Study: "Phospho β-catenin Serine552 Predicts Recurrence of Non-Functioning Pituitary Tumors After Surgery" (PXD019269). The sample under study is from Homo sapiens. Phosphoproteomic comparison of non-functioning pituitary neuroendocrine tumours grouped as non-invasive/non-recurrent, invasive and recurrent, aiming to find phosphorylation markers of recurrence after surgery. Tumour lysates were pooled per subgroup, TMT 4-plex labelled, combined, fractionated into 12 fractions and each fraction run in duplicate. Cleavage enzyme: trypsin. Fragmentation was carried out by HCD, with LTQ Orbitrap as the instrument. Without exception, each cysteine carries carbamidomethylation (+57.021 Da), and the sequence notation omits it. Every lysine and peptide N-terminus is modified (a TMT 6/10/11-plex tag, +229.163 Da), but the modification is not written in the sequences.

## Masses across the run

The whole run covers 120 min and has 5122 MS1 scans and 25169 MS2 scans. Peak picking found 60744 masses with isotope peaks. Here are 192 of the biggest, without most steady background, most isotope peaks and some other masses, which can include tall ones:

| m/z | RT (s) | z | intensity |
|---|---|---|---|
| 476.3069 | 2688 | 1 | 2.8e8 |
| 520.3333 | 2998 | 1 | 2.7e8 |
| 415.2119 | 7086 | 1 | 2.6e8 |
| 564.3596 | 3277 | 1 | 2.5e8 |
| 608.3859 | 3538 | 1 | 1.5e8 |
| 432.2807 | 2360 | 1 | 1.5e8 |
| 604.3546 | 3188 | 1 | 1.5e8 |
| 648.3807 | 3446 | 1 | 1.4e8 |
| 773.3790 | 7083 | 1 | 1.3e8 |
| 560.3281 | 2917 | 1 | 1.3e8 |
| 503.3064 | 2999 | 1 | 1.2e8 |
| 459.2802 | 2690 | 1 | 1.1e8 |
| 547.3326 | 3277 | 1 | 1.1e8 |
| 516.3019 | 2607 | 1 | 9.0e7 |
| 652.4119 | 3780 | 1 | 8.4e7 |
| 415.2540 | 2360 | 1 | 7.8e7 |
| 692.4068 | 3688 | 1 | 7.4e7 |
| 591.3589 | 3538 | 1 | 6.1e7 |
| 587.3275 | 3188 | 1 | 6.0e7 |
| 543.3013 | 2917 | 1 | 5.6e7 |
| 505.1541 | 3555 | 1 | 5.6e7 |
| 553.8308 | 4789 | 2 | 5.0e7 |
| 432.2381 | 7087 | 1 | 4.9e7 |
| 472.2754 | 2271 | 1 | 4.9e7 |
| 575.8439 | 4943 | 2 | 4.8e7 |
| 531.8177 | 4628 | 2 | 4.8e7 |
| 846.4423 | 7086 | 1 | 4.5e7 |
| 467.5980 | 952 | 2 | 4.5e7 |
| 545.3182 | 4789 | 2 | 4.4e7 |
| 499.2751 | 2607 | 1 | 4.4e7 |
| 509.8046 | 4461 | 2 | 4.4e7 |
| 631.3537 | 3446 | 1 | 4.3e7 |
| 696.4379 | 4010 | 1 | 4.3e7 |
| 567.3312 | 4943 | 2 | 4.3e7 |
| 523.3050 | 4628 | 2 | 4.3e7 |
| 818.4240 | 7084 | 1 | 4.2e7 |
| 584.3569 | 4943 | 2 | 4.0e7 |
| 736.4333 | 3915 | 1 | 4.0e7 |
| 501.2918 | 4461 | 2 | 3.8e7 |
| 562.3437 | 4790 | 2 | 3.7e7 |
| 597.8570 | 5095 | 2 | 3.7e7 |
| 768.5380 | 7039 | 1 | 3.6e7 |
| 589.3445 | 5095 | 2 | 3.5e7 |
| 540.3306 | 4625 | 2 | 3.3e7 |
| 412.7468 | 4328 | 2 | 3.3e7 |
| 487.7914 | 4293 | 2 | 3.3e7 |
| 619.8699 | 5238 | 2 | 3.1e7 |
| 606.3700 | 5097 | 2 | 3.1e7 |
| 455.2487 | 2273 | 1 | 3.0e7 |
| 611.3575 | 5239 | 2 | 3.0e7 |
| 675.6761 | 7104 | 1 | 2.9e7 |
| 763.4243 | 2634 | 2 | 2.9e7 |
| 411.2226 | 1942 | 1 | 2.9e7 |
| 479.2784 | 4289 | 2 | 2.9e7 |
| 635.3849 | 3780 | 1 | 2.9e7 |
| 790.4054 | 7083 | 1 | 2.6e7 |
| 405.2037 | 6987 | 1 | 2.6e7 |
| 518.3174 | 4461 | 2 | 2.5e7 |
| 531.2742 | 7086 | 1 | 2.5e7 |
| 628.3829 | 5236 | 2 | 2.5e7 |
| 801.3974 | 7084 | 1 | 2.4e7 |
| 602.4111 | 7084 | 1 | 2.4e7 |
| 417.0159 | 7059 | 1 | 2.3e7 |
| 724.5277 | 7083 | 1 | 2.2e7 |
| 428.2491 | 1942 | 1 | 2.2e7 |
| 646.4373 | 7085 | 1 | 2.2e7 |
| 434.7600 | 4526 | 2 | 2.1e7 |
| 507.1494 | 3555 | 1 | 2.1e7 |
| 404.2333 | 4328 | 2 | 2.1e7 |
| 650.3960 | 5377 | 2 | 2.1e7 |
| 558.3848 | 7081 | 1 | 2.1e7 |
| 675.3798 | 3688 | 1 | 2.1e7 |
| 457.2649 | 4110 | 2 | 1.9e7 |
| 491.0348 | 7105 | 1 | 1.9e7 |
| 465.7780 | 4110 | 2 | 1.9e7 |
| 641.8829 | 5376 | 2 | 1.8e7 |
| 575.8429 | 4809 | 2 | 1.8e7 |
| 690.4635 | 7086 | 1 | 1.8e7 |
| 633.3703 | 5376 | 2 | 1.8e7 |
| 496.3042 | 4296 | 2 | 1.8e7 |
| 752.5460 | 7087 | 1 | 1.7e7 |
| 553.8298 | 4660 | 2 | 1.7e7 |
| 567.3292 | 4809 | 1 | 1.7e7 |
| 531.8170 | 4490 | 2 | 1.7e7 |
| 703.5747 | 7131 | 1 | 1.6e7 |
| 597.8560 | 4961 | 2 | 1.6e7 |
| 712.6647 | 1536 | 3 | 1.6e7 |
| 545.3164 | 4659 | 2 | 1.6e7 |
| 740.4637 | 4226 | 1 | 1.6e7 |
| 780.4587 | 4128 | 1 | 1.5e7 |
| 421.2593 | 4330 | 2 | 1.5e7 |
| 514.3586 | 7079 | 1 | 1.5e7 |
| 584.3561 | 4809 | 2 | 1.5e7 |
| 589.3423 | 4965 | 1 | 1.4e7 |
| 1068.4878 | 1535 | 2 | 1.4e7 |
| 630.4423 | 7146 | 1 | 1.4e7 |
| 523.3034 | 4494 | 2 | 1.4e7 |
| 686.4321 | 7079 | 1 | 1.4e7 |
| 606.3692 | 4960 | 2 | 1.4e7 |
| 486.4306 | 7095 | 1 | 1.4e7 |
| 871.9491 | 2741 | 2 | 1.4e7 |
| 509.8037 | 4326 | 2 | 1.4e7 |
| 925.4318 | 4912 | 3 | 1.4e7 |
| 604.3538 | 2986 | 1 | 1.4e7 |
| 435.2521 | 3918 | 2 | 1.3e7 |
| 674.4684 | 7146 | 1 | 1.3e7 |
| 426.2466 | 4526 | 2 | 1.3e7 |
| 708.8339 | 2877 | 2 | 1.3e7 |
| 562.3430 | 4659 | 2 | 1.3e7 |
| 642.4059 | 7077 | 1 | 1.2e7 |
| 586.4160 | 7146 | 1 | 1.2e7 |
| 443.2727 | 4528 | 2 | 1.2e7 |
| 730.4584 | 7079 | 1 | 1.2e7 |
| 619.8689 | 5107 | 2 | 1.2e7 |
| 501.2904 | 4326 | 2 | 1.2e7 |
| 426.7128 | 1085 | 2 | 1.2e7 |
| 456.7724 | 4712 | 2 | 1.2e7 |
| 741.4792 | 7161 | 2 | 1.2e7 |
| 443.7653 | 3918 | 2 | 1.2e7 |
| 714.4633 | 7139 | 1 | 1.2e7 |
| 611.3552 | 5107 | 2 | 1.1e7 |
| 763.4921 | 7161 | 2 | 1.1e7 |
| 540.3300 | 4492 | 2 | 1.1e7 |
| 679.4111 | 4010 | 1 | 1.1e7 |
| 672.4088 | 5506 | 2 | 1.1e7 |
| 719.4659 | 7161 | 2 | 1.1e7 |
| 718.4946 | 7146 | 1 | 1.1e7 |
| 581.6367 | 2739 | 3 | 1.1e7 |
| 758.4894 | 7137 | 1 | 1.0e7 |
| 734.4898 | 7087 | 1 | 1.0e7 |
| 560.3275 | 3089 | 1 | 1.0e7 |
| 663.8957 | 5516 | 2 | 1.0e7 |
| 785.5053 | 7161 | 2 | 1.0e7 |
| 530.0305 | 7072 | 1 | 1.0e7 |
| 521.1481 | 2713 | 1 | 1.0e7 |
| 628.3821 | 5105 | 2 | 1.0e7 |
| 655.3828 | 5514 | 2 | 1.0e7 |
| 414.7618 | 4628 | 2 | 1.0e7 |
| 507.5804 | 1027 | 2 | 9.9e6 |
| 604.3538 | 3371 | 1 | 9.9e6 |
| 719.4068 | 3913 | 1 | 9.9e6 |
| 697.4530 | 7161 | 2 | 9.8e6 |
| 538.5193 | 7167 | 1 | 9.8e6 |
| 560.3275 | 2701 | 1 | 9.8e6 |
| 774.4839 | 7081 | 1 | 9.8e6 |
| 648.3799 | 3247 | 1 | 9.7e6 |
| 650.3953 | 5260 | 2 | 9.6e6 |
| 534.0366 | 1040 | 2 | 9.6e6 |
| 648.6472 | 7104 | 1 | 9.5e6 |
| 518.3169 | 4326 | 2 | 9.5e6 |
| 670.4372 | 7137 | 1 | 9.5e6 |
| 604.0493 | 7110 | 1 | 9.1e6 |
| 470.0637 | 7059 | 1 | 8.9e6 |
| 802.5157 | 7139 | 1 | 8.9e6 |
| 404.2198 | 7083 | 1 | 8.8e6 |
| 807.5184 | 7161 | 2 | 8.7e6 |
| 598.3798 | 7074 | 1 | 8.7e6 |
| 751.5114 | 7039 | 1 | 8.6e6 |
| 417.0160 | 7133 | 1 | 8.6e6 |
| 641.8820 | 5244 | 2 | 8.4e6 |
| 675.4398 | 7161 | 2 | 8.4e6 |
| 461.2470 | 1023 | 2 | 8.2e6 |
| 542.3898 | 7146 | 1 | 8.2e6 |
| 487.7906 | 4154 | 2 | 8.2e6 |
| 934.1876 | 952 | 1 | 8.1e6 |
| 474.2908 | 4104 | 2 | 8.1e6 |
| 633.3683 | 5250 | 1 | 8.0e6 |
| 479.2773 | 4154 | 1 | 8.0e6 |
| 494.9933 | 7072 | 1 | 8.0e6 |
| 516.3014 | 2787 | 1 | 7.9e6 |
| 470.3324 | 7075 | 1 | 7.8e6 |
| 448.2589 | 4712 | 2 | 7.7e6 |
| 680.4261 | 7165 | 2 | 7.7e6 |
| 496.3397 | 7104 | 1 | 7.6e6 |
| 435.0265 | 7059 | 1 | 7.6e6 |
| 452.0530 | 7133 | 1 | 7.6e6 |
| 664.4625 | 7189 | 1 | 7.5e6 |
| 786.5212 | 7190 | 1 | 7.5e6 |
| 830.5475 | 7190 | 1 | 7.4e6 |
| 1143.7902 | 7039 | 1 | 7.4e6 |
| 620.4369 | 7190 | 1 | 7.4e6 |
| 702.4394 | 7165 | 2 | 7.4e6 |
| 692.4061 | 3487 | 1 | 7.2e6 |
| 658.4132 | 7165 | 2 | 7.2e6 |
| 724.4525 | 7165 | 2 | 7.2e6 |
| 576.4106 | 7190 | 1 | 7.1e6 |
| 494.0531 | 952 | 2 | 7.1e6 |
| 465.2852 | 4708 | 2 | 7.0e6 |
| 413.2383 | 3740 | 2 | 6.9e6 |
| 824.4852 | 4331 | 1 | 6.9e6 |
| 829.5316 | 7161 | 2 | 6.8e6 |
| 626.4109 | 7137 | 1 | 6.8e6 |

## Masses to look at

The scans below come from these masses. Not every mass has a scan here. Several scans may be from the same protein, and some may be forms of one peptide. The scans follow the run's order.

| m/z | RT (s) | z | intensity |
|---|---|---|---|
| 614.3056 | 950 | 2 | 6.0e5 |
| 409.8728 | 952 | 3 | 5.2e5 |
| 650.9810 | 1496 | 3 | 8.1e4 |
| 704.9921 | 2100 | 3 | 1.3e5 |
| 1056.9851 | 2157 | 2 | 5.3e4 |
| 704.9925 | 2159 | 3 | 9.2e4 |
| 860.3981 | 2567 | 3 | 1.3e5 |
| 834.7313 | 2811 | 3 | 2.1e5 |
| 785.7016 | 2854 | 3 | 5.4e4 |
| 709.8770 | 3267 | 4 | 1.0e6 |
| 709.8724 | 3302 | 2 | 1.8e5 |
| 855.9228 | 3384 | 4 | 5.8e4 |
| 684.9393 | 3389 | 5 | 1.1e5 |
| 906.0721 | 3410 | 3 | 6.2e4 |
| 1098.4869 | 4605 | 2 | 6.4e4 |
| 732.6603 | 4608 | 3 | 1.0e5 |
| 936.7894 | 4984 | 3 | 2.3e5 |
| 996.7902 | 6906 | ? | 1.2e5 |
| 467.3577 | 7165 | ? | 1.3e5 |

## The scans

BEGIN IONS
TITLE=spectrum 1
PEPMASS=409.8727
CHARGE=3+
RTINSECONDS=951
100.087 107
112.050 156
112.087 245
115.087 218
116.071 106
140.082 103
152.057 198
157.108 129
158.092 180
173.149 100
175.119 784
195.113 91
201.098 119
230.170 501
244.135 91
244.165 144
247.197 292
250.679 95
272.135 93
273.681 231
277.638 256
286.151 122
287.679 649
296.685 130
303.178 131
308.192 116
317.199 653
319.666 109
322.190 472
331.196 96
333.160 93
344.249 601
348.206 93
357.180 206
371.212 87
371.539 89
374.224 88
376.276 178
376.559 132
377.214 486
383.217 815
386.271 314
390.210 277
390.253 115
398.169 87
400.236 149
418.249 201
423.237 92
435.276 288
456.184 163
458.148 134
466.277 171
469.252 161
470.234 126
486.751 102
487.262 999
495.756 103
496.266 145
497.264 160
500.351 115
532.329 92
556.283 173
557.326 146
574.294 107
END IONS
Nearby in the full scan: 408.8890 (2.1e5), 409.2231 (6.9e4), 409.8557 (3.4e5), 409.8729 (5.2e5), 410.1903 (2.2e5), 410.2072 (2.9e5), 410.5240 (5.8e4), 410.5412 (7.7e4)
Labelled peaks: 175.119 y1, 303.178 y2, 390.210 y3, 487.262 y4, 244.135 y4^2, 317.199 b1, 418.249 b2, 287.679 b3^2, 157.108 y1-18, 158.092 y1-17, 286.151 y2-17, 469.252 y4-18, 470.234 y4-17, 556.283 y5-98, 400.236 b2-18, 557.326 b3-17, 322.190 b4-98^2, 390.253 a2, 377.214 precursor-98^3, 112.087 imm(R-17), 230.170 intact tag
Putative IDs:
1) STRS(ph)PSQR | 99%
Protein: G patch domain-containing protein 8 (GPATCH8, Q9UKJ3)

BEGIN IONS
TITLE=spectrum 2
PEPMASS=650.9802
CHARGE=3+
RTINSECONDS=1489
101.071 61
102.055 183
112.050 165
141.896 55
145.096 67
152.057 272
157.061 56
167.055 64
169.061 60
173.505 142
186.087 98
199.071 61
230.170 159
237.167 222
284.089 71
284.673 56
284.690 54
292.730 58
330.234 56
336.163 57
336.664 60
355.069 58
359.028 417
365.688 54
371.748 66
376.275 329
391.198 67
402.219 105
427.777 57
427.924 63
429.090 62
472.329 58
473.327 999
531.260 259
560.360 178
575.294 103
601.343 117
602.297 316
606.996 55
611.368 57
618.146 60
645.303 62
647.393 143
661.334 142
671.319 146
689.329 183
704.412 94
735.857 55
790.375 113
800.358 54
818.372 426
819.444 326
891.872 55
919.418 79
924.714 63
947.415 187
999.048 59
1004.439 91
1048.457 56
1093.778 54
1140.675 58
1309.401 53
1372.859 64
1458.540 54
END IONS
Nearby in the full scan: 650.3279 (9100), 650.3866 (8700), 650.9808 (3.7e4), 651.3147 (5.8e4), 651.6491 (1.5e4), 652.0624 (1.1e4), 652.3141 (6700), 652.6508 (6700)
Labelled peaks: 376.275 y1, 473.327 y2, 237.167 y2^2, 560.360 y3, 647.393 y4, 704.412 y5, 819.444 y6, 402.219 b2, 531.260 b3, 602.297 b4, 689.329 b5, 818.372 b6, 947.415 b7, 1004.439 b8, 671.319 b5-18, 800.358 b6-18, 661.334 a5, 790.375 a6, 919.418 a7, 645.303 precursor-17^3, 186.087 int GQ, 101.071 imm(Q), 102.055 imm(E), 230.170 intact tag
Putative IDs:
1) GDEASEEGQN(deam)GSSPK | 90%
Protein: Alpha-adducin (ADD1, P35611)

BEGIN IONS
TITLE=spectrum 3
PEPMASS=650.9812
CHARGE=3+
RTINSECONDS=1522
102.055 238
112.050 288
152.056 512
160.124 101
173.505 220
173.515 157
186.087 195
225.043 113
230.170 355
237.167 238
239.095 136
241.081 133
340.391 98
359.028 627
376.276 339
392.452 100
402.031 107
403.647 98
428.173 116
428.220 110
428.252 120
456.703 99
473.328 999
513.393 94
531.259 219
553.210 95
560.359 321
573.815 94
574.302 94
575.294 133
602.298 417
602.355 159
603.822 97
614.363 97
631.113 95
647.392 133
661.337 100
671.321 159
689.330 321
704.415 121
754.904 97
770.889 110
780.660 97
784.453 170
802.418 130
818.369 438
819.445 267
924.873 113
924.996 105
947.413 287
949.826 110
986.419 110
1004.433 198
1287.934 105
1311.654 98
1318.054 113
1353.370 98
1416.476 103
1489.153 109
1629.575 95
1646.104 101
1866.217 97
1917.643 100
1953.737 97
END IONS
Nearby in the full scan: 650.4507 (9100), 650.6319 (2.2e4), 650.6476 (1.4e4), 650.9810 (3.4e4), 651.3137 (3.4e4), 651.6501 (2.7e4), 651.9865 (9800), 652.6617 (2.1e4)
Same precursor as scan 2. Shared peaks include that scan's b8, y1, y2, y2^2, y3, y4, y5 and y6.
Labelled peaks: 376.276 y1, 473.328 y2, 237.167 y2^2, 560.359 y3, 647.392 y4, 704.415 y5, 819.445 y6, 531.259 b3, 602.298 b4, 689.330 b5, 818.369 b6, 947.413 b7, 1004.433 b8, 802.418 y6-17, 671.321 b5-18, 986.419 b8-18, 574.302 a4, 661.337 a5, 186.087 int GQ, 102.055 imm(E), 230.170 intact tag
Putative IDs:
1) GDEASEEGQN(deam)GSSPK | 90%
Protein: Alpha-adducin (ADD1, P35611)

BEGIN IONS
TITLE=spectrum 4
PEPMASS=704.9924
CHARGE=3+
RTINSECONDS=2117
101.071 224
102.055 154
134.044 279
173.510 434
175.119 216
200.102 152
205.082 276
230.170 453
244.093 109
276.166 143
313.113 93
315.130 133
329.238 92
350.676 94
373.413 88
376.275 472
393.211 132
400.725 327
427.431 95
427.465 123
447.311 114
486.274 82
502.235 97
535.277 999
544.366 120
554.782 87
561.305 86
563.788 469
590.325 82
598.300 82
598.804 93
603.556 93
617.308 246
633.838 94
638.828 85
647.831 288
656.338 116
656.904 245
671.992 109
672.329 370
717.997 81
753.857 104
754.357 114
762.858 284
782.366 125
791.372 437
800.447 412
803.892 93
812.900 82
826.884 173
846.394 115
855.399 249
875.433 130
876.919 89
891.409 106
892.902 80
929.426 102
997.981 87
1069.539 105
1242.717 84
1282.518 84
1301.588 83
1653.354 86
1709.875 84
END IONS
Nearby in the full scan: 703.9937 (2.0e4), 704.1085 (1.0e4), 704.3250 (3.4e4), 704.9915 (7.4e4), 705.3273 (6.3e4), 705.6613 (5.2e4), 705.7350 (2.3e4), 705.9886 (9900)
Labelled peaks: 134.044 y1, 205.082 y2, 800.447 b5, 400.725 b5^2, 1069.539 b8, 535.277 b8^2, 563.788 b9^2, 647.831 b11^2, 762.858 b13^2, 791.372 b14^2, 826.884 b15^2, 855.399 b16^2, 315.130 y3-18, 554.782 b9-18^2, 638.828 b11-18^2, 753.857 b13-18^2, 782.366 b14-18^2, 846.394 b16-18^2, 200.102 int AQ, 244.093 int DGA, 101.071 imm(Q), 102.055 imm(E), 230.170 intact tag, 754.357 b13-18^2 iso1
Putative IDs:
1) LREGDGPDGPADDGAGAQAD | 99%
Protein: Pro-opiomelanocortin (POMC, P01189)

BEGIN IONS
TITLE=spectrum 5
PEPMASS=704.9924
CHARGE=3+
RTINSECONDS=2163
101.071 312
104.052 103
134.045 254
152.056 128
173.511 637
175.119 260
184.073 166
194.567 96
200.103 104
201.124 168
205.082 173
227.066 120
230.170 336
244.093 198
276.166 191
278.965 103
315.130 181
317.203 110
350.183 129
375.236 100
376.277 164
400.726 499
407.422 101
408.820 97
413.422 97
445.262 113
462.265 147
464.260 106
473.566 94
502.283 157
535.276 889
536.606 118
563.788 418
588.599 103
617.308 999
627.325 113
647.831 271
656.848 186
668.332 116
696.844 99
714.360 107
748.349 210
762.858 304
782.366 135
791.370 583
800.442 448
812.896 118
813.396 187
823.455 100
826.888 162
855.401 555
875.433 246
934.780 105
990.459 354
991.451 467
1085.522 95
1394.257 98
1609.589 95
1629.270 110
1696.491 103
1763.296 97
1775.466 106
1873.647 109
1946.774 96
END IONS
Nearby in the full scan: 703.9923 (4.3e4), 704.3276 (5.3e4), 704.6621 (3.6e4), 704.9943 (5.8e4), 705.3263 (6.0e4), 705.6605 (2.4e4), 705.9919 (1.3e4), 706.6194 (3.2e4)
Same precursor as scan 4. Shared peaks include scan 4's b9^2, b11^2, b13^2, b14^2, b15^2, b16^2, y1 and y2.
Labelled peaks: 134.045 y1, 205.082 y2, 800.442 b5, 400.726 b5^2, 535.276 b8^2, 563.788 b9^2, 647.831 b11^2, 762.858 b13^2, 791.370 b14^2, 826.888 b15^2, 855.401 b16^2, 990.459 b19^2, 315.130 y3-18, 782.366 b14-18^2, 200.103 int AGA, 244.093 int DGA, 101.071 imm(Q), 230.170 intact tag
Putative IDs:
1) LREGDGPDGPADDGAGAQAD | 99%
Protein: Pro-opiomelanocortin (POMC, P01189)

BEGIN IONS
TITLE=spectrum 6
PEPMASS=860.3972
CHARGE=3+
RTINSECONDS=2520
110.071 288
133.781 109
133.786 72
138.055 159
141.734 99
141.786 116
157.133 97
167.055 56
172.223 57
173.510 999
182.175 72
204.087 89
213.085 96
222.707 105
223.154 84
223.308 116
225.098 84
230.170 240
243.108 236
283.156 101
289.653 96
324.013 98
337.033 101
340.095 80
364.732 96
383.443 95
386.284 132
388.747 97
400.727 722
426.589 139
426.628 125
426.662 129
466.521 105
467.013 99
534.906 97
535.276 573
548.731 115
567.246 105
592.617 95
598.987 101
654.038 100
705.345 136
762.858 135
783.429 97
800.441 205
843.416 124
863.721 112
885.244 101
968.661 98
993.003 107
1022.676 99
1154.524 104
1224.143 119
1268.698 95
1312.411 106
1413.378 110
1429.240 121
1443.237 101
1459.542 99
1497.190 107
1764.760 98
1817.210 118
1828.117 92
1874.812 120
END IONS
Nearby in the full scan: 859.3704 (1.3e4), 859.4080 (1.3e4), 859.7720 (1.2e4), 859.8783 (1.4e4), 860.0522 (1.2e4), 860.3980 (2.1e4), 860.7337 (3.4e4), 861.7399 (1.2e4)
Against scan 4, the neutral mass is about 466.21 Da heavier. The peaks in common include that scan's b5, b5^2, b8^2 and b13^2.
Labelled peaks: 243.108 y2, 800.441 b5, 400.727 b5^2, 535.276 b8^2, 705.345 b12^2, 762.858 b13^2, 225.098 y2-18, 110.071 imm(H), 230.170 intact tag
Putative IDs:
1) LREGDGPDGPADDGAGAQADLEHS | 60%
Protein: Pro-opiomelanocortin (POMC, P01189), if the peptide is right

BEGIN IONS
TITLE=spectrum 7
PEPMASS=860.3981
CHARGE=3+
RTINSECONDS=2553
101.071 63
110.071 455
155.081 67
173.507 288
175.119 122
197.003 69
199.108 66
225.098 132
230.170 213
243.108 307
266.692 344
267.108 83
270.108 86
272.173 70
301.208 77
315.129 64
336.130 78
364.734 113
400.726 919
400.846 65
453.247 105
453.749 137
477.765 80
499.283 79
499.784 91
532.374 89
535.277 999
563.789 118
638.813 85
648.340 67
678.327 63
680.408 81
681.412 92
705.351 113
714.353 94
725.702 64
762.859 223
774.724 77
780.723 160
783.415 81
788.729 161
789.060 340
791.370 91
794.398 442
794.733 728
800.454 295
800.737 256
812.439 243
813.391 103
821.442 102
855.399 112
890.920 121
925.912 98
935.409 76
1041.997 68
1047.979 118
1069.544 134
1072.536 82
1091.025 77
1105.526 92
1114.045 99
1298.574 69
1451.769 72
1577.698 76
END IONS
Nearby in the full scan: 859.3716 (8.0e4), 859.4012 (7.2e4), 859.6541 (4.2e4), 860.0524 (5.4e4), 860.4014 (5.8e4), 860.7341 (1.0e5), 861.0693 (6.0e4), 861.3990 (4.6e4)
Against scan 4, the neutral mass is about 466.22 Da heavier. Recurring here: that scan's b5^2, b8, b8^2, b9^2, b13^2, b14^2 and b16^2.
Labelled peaks: 243.108 y2, 400.726 b5^2, 477.765 b7^2, 1069.544 b8, 535.277 b8^2, 563.789 b9^2, 705.351 b12^2, 762.859 b13^2, 791.370 b14^2, 855.399 b16^2, 890.920 b17^2, 1047.979 b20^2, 225.098 y2-18, 783.415 b5-17, 155.081 int GP, 267.108 int EH, 270.108 int DGP, 315.129 int QAD, 101.071 imm(Q), 110.071 imm(H), 230.170 intact tag
Putative IDs:
1) LREGDGPDGPADDGAGAQADLEHS | 90%
Protein: Pro-opiomelanocortin (POMC, P01189)

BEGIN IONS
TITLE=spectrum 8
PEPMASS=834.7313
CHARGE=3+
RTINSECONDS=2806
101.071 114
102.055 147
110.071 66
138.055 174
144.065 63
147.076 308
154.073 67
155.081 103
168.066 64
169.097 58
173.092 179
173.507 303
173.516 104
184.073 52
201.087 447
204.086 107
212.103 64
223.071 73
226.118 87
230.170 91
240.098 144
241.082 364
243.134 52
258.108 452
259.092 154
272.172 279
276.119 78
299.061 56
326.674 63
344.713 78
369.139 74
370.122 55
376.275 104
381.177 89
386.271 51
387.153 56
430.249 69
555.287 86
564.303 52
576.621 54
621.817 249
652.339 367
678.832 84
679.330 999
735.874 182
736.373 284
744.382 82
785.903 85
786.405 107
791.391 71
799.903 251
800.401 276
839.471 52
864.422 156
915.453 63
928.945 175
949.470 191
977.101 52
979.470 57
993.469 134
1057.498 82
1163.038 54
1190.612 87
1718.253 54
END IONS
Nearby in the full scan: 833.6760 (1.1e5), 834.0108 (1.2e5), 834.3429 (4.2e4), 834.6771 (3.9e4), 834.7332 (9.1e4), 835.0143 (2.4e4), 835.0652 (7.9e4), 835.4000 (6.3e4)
Labelled peaks: 147.076 y1, 276.119 y2, 386.271 b1, 564.303 b9^2, 621.817 b10^2, 679.330 b11^2, 735.874 b12^2, 799.903 b13^2, 864.422 b14^2, 928.945 b15^2, 993.469 b16^2, 1057.498 b17^2, 258.108 y2-18, 259.092 y2-17, 791.391 b13-17^2, 369.139 int QEE-18, 387.153 int QEE, 101.071 imm(Q), 102.055 imm(E), 230.170 intact tag, 736.373 b12^2 iso1, 800.401 b13^2 iso1
Putative IDs:
1) RVPGQGSSEDDLQEEEQIEQ | 99%
Protein: Secretogranin-2 (SCG2, P13521)

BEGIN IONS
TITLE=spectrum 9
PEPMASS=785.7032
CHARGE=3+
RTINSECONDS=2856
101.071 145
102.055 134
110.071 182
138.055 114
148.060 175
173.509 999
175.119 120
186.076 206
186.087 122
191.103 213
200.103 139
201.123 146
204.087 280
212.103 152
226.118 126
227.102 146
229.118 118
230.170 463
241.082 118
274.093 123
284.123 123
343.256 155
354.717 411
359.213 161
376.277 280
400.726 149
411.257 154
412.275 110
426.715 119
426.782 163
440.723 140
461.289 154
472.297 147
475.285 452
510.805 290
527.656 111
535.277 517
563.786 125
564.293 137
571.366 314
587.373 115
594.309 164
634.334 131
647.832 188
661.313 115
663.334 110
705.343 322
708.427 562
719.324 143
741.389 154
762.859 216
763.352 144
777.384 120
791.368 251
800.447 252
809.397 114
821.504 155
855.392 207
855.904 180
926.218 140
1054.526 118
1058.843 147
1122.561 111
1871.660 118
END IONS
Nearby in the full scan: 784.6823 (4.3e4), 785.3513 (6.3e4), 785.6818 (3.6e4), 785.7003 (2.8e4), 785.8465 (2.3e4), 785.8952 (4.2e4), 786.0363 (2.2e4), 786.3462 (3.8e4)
Compared with scan 7, the neutral mass is about 224.08 Da lighter. Shared peaks include that scan's b5^2, b8^2, b9^2, b12^2, b13^2, b14^2 and b16^2.
Labelled peaks: 148.060 y1, 343.256 b1, 800.447 b5, 400.726 b5^2, 535.277 b8^2, 563.786 b9^2, 647.832 b11^2, 705.343 b12^2, 762.859 b13^2, 791.368 b14^2, 855.392 b16^2, 186.087 int GAG, 200.103 int AGA, 226.118 int GPA, 284.123 int PAD, 101.071 imm(Q), 102.055 imm(E), 230.170 intact tag, 564.293 b9^2 iso1
Putative IDs:
1) LREGDGPDGPADDGAGAQADLE | 90%
Protein: Pro-opiomelanocortin (POMC, P01189)

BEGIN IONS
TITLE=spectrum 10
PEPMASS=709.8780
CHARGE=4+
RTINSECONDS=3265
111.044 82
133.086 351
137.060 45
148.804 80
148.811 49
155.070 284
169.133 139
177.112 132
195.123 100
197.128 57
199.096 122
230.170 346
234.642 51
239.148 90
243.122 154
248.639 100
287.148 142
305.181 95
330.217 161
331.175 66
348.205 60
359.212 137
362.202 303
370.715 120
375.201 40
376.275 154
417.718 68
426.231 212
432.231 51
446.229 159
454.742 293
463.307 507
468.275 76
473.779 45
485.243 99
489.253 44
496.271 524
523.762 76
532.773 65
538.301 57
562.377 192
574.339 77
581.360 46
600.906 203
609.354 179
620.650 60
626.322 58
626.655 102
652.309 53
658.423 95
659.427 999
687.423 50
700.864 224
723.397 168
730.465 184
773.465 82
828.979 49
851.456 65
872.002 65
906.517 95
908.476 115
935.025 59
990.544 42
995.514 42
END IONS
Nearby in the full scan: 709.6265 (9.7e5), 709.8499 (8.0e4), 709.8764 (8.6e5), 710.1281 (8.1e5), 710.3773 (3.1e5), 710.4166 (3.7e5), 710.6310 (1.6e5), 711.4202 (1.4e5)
Labelled peaks: 376.275 y1, 463.307 y2, 562.377 y3, 659.427 y4, 330.217 y4^2, 730.465 y5, 600.906 y7^2, 658.423 y8^2, 773.465 y10^2, 359.212 b1, 496.271 b2, 248.639 b2^2, 609.354 b3, 305.181 b3^2, 723.397 b4, 362.202 b4^2, 851.456 b5, 426.231 b5^2, 908.476 b6, 454.742 b6^2, 995.514 b7, 828.979 y11-17^2, 872.002 y12-98^2, 417.718 b5-17^2, 446.229 b6-17^2, 489.253 b7-18^2, 532.773 b8-98^2, 468.275 a2, 581.360 a3, 169.133 int PV-28, 197.128 int PV, 574.339 int TDK, 687.423 int TDKL, 230.170 intact tag
Putative IDs:
1) EHLNQGSS(ph)QETDKLAPVSK via the M+1 peak | 65%
2) EHLNQGS(ph)SQETDKLAPVSK via the M+1 peak | 35%
These differ only in where the modification sits.
Protein: Secretogranin-2 (SCG2, P13521)

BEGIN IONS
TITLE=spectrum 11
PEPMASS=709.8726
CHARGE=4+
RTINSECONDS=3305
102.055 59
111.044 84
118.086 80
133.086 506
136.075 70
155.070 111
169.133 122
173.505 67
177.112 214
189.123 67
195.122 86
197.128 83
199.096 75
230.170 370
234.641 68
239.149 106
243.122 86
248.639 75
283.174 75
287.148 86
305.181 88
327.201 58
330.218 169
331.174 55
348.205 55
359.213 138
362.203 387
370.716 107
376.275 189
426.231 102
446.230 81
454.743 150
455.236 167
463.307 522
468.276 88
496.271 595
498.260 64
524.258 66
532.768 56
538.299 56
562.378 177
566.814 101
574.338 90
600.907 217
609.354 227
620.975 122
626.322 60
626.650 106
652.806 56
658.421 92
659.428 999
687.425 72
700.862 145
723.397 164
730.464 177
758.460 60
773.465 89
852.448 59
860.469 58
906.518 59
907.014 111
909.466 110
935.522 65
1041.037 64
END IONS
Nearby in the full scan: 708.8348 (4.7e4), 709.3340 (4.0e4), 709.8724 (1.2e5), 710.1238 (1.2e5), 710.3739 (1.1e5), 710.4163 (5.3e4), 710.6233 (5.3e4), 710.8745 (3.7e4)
Labelled peaks: 376.275 y1, 463.307 y2, 562.378 y3, 659.428 y4, 330.218 y4^2, 730.464 y5, 600.907 y7^2, 658.421 y8^2, 773.465 y10^2, 359.213 b1, 496.271 b2, 248.639 b2^2, 609.354 b3, 305.181 b3^2, 723.397 b4, 362.203 b4^2, 426.231 b5^2, 454.743 b6^2, 498.260 b7^2, 446.230 b6-17^2, 532.768 b8-98^2, 468.276 a2, 169.133 int PV-28, 197.128 int PV, 574.338 int TDK, 687.425 int TDKL, 102.055 imm(E), 230.170 intact tag
Putative IDs:
1) EHLNQGSS(ph)Q(deam)ETDKLAPVSK | 70%
2) EHLNQGSS(ph)QETDKLAPVSK via the M+1 peak | 10%
Either deamidation, or the instrument picked a heavier isotope.
Protein: Secretogranin-2 (SCG2, P13521), if the peptide is right

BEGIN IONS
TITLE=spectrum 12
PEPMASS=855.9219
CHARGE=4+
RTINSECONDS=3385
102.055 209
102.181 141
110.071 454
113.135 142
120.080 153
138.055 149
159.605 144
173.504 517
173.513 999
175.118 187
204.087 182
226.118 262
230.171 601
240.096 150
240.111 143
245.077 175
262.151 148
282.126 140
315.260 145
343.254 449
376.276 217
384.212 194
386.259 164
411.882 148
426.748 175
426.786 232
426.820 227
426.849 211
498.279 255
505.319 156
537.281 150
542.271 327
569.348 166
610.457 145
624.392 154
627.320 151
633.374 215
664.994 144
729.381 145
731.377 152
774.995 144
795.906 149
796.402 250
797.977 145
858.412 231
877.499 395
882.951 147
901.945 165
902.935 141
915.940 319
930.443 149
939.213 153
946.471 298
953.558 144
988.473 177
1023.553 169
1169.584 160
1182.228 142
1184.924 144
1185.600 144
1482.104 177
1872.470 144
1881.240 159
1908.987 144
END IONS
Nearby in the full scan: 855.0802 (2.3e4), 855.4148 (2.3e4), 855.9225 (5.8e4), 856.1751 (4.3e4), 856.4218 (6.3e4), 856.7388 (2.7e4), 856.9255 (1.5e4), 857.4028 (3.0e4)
Labelled peaks: 175.118 y1, 498.279 y4, 627.320 y5, 946.471 y8, 542.271 y9^2, 795.906 y14^2, 343.254 b1, 569.348 b3, 729.381 b4, 858.412 b5, 915.940 b12^2, 1169.584 b17^2, 315.260 a1, 102.055 imm(E), 110.071 imm(H), 230.171 intact tag, 796.402 y14^2 iso1
Putative IDs:
1) LPECEADDGCPKPPEIAHGYVEHSVR | 90%
Protein: Haptoglobin (HP, P00738)

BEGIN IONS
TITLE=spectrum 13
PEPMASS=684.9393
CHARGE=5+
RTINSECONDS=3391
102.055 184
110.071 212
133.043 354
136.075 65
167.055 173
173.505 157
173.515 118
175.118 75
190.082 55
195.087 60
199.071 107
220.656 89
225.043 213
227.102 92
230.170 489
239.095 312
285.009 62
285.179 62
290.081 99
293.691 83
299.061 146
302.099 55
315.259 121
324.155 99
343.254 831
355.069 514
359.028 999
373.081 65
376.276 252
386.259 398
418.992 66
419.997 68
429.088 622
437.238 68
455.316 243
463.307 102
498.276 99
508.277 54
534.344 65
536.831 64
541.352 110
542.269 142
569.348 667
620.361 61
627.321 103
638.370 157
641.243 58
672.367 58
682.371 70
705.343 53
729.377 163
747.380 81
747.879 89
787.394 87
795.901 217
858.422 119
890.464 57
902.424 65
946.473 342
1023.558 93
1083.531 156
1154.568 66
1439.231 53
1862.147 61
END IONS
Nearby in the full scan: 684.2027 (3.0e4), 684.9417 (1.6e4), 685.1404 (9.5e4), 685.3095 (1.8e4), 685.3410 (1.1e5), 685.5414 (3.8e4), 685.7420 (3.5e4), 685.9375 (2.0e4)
Same neutral mass as scan 12, in a different charge state and at about the same time. The peaks in common include that scan's b4, b5, y1, y4, y5, y8, y9^2 and y14^2.
Labelled peaks: 175.118 y1, 498.276 y4, 627.321 y5, 946.473 y8, 1083.531 y9, 542.269 y9^2, 1154.568 y10, 747.380 y13^2, 795.901 y14^2, 682.371 y16^3, 343.254 b1, 569.348 b3, 729.377 b4, 858.422 b5, 787.394 y14-17^2, 315.259 a1, 541.352 a3, 302.099 int ADD, 324.155 int PPE, 437.238 int PPEI, 508.277 int PPEIA, 672.367 int GCPK, 102.055 imm(E), 110.071 imm(H), 133.043 imm(C(cam)), 136.075 imm(Y), 230.170 intact tag, 747.879 y13^2 iso1
Putative IDs:
1) LPECEADDGCPKPPEIAHGYVEHSVR | 99%
Protein: Haptoglobin (HP, P00738)

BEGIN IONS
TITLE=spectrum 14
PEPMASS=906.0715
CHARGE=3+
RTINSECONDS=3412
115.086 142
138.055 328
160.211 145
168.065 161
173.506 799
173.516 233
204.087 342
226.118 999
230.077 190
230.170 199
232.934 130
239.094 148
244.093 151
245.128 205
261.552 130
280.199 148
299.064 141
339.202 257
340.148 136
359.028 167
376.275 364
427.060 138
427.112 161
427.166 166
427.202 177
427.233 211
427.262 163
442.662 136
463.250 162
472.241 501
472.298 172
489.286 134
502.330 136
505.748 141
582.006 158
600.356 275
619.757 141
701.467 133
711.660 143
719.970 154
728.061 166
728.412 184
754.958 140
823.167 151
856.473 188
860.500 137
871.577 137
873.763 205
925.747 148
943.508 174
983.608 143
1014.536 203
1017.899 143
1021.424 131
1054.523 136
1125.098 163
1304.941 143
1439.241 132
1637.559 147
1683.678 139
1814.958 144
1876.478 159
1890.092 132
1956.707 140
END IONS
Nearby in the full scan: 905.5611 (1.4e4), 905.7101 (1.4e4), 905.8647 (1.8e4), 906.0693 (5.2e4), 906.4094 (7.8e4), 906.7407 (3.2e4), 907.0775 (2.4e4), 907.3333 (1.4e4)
Labelled peaks: 472.241 y4, 472.298 b2, 600.356 b3, 728.412 b4, 856.473 b5, 943.508 b6, 1014.536 b7, 1054.523 b8-17, 230.170 intact tag
Putative IDs:
1) LEQQQSAGGDAEGGGDDGDEVPQID | 90%
Protein: Cytoskeleton-associated protein 5 (CKAP5, Q14008)

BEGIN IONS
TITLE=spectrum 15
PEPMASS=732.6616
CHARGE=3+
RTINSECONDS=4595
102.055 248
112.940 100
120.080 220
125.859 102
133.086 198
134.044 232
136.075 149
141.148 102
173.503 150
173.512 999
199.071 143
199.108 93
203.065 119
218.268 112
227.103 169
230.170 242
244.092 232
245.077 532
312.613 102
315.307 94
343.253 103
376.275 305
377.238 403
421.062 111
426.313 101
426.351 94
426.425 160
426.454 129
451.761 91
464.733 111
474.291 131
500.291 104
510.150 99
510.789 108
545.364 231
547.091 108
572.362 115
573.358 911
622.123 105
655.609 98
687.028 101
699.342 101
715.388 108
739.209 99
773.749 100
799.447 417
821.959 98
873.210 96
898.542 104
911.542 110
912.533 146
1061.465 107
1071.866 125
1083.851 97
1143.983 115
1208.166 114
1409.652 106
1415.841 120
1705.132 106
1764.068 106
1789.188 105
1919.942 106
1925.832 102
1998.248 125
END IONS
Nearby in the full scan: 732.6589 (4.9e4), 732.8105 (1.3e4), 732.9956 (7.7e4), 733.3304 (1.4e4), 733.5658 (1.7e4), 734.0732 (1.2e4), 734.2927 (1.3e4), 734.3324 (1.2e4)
Labelled peaks: 134.044 y1, 377.238 b1, 474.291 b2, 573.358 b3, 799.447 b5, 912.533 b6, 245.077 y2-18, 545.364 a3, 102.055 imm(E), 120.080 imm(F), 230.170 intact tag
Putative IDs:
1) FPVPELSDQEGDSSSEED | 90%
Protein: Protein pelota homolog (PELO, Q9BRX2)

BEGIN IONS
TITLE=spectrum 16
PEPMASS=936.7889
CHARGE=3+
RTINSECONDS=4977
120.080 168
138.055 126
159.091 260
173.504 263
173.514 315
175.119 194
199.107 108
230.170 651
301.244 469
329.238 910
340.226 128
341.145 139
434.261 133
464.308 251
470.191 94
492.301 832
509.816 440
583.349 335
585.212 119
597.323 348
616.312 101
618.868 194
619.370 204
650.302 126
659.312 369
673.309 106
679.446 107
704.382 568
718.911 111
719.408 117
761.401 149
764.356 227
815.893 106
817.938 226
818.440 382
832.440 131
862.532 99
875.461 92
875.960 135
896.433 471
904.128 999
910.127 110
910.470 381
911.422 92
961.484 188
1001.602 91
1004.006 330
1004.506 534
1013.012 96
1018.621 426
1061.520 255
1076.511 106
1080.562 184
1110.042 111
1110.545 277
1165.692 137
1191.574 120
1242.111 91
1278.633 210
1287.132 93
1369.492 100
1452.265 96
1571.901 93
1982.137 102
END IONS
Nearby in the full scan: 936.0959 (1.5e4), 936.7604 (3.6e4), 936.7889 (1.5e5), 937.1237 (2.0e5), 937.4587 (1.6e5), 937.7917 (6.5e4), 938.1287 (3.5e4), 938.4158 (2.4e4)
Labelled peaks: 175.119 y1, 679.446 y3, 340.226 y3^2, 1018.621 y6, 509.816 y6^2, 1165.692 y7, 583.349 y7^2, 618.868 y8^2, 718.911 y10^2, 329.238 b1, 492.301 b2, 1001.602 y6-17, 817.938 y12-98^2, 875.461 y13-98^2, 1004.006 y16-98^2, 301.244 a1, 464.308 a2, 120.080 imm(F), 230.170 intact tag, 619.370 y8^2 iso1, 719.408 y10^2 iso1, 818.440 y12-98^2 iso1, 875.960 y13-98^2 iso1, 1004.506 y16-98^2 iso1
Putative IDs:
1) VYPNGAEDES(ph)AEAFPLEFKR via the M+1 peak | 65%
2) VY(ph)PN(deam)GAEDESAEAFPLEFKR | 5%
Protein: Pro-opiomelanocortin (POMC, P01189), if the peptide is right

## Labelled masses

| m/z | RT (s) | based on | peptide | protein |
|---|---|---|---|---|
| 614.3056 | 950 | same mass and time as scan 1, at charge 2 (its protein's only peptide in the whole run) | STRS(ph)PSQR | GPATCH8 (rests on one peptide) |
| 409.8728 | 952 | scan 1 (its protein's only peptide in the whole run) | STRS(ph)PSQR | GPATCH8 (rests on one peptide) |
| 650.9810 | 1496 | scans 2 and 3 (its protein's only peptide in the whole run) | GDEASEEGQN(deam)GSSPK | ADD1 (rests on one peptide) |
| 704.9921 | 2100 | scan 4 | LREGDGPDGPADDGAGAQAD | POMC |
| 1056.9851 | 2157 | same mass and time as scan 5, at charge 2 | LREGDGPDGPADDGAGAQAD | POMC |
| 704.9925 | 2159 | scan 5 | LREGDGPDGPADDGAGAQAD | POMC |
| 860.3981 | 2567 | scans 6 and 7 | LREGDGPDGPADDGAGAQADLEHS | POMC |
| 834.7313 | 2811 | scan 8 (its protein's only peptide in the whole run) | RVPGQGSSEDDLQEEEQIEQ | SCG2 (rests on one peptide) |
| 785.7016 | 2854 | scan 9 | LREGDGPDGPADDGAGAQADLE | POMC |
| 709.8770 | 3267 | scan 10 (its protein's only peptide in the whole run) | EHLNQGSS(ph)QETDKLAPVSK via the M+1 peak (site uncertain) | SCG2 (rests on one peptide) |
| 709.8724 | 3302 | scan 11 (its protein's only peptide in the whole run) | EHLNQGSS(ph)Q(deam)ETDKLAPVSK (uncertain) | SCG2, if the peptide is right (rests on one peptide) |
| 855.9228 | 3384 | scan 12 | LPECEADDGCPKPPEIAHGYVEHSVR | HP |
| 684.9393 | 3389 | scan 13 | LPECEADDGCPKPPEIAHGYVEHSVR | HP |
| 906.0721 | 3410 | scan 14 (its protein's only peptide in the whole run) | LEQQQSAGGDAEGGGDDGDEVPQID | CKAP5 (rests on one peptide) |
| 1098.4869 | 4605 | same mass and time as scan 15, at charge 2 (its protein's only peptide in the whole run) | FPVPELSDQEGDSSSEED | PELO (rests on one peptide) |
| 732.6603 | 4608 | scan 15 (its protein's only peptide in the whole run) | FPVPELSDQEGDSSSEED | PELO (rests on one peptide) |
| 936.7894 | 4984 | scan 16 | VYPNGAEDES(ph)AEAFPLEFKR via the M+1 peak (uncertain) | POMC, if the peptide is right |
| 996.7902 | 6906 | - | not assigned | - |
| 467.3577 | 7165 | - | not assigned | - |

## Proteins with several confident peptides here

- Scans 4, 5, 7 and 9: 3 peptides of Pro-opiomelanocortin (POMC, P01189). These scans cover residues 185-208 of its 267 residues. Scans 6 and 16 may belong here too.
- Scans 8 and 10: 2 peptides of Secretogranin-2 (SCG2, P13521). These scans cover residues 526-545 and 549-567 of its 617 residues. Scan 11 may belong here too.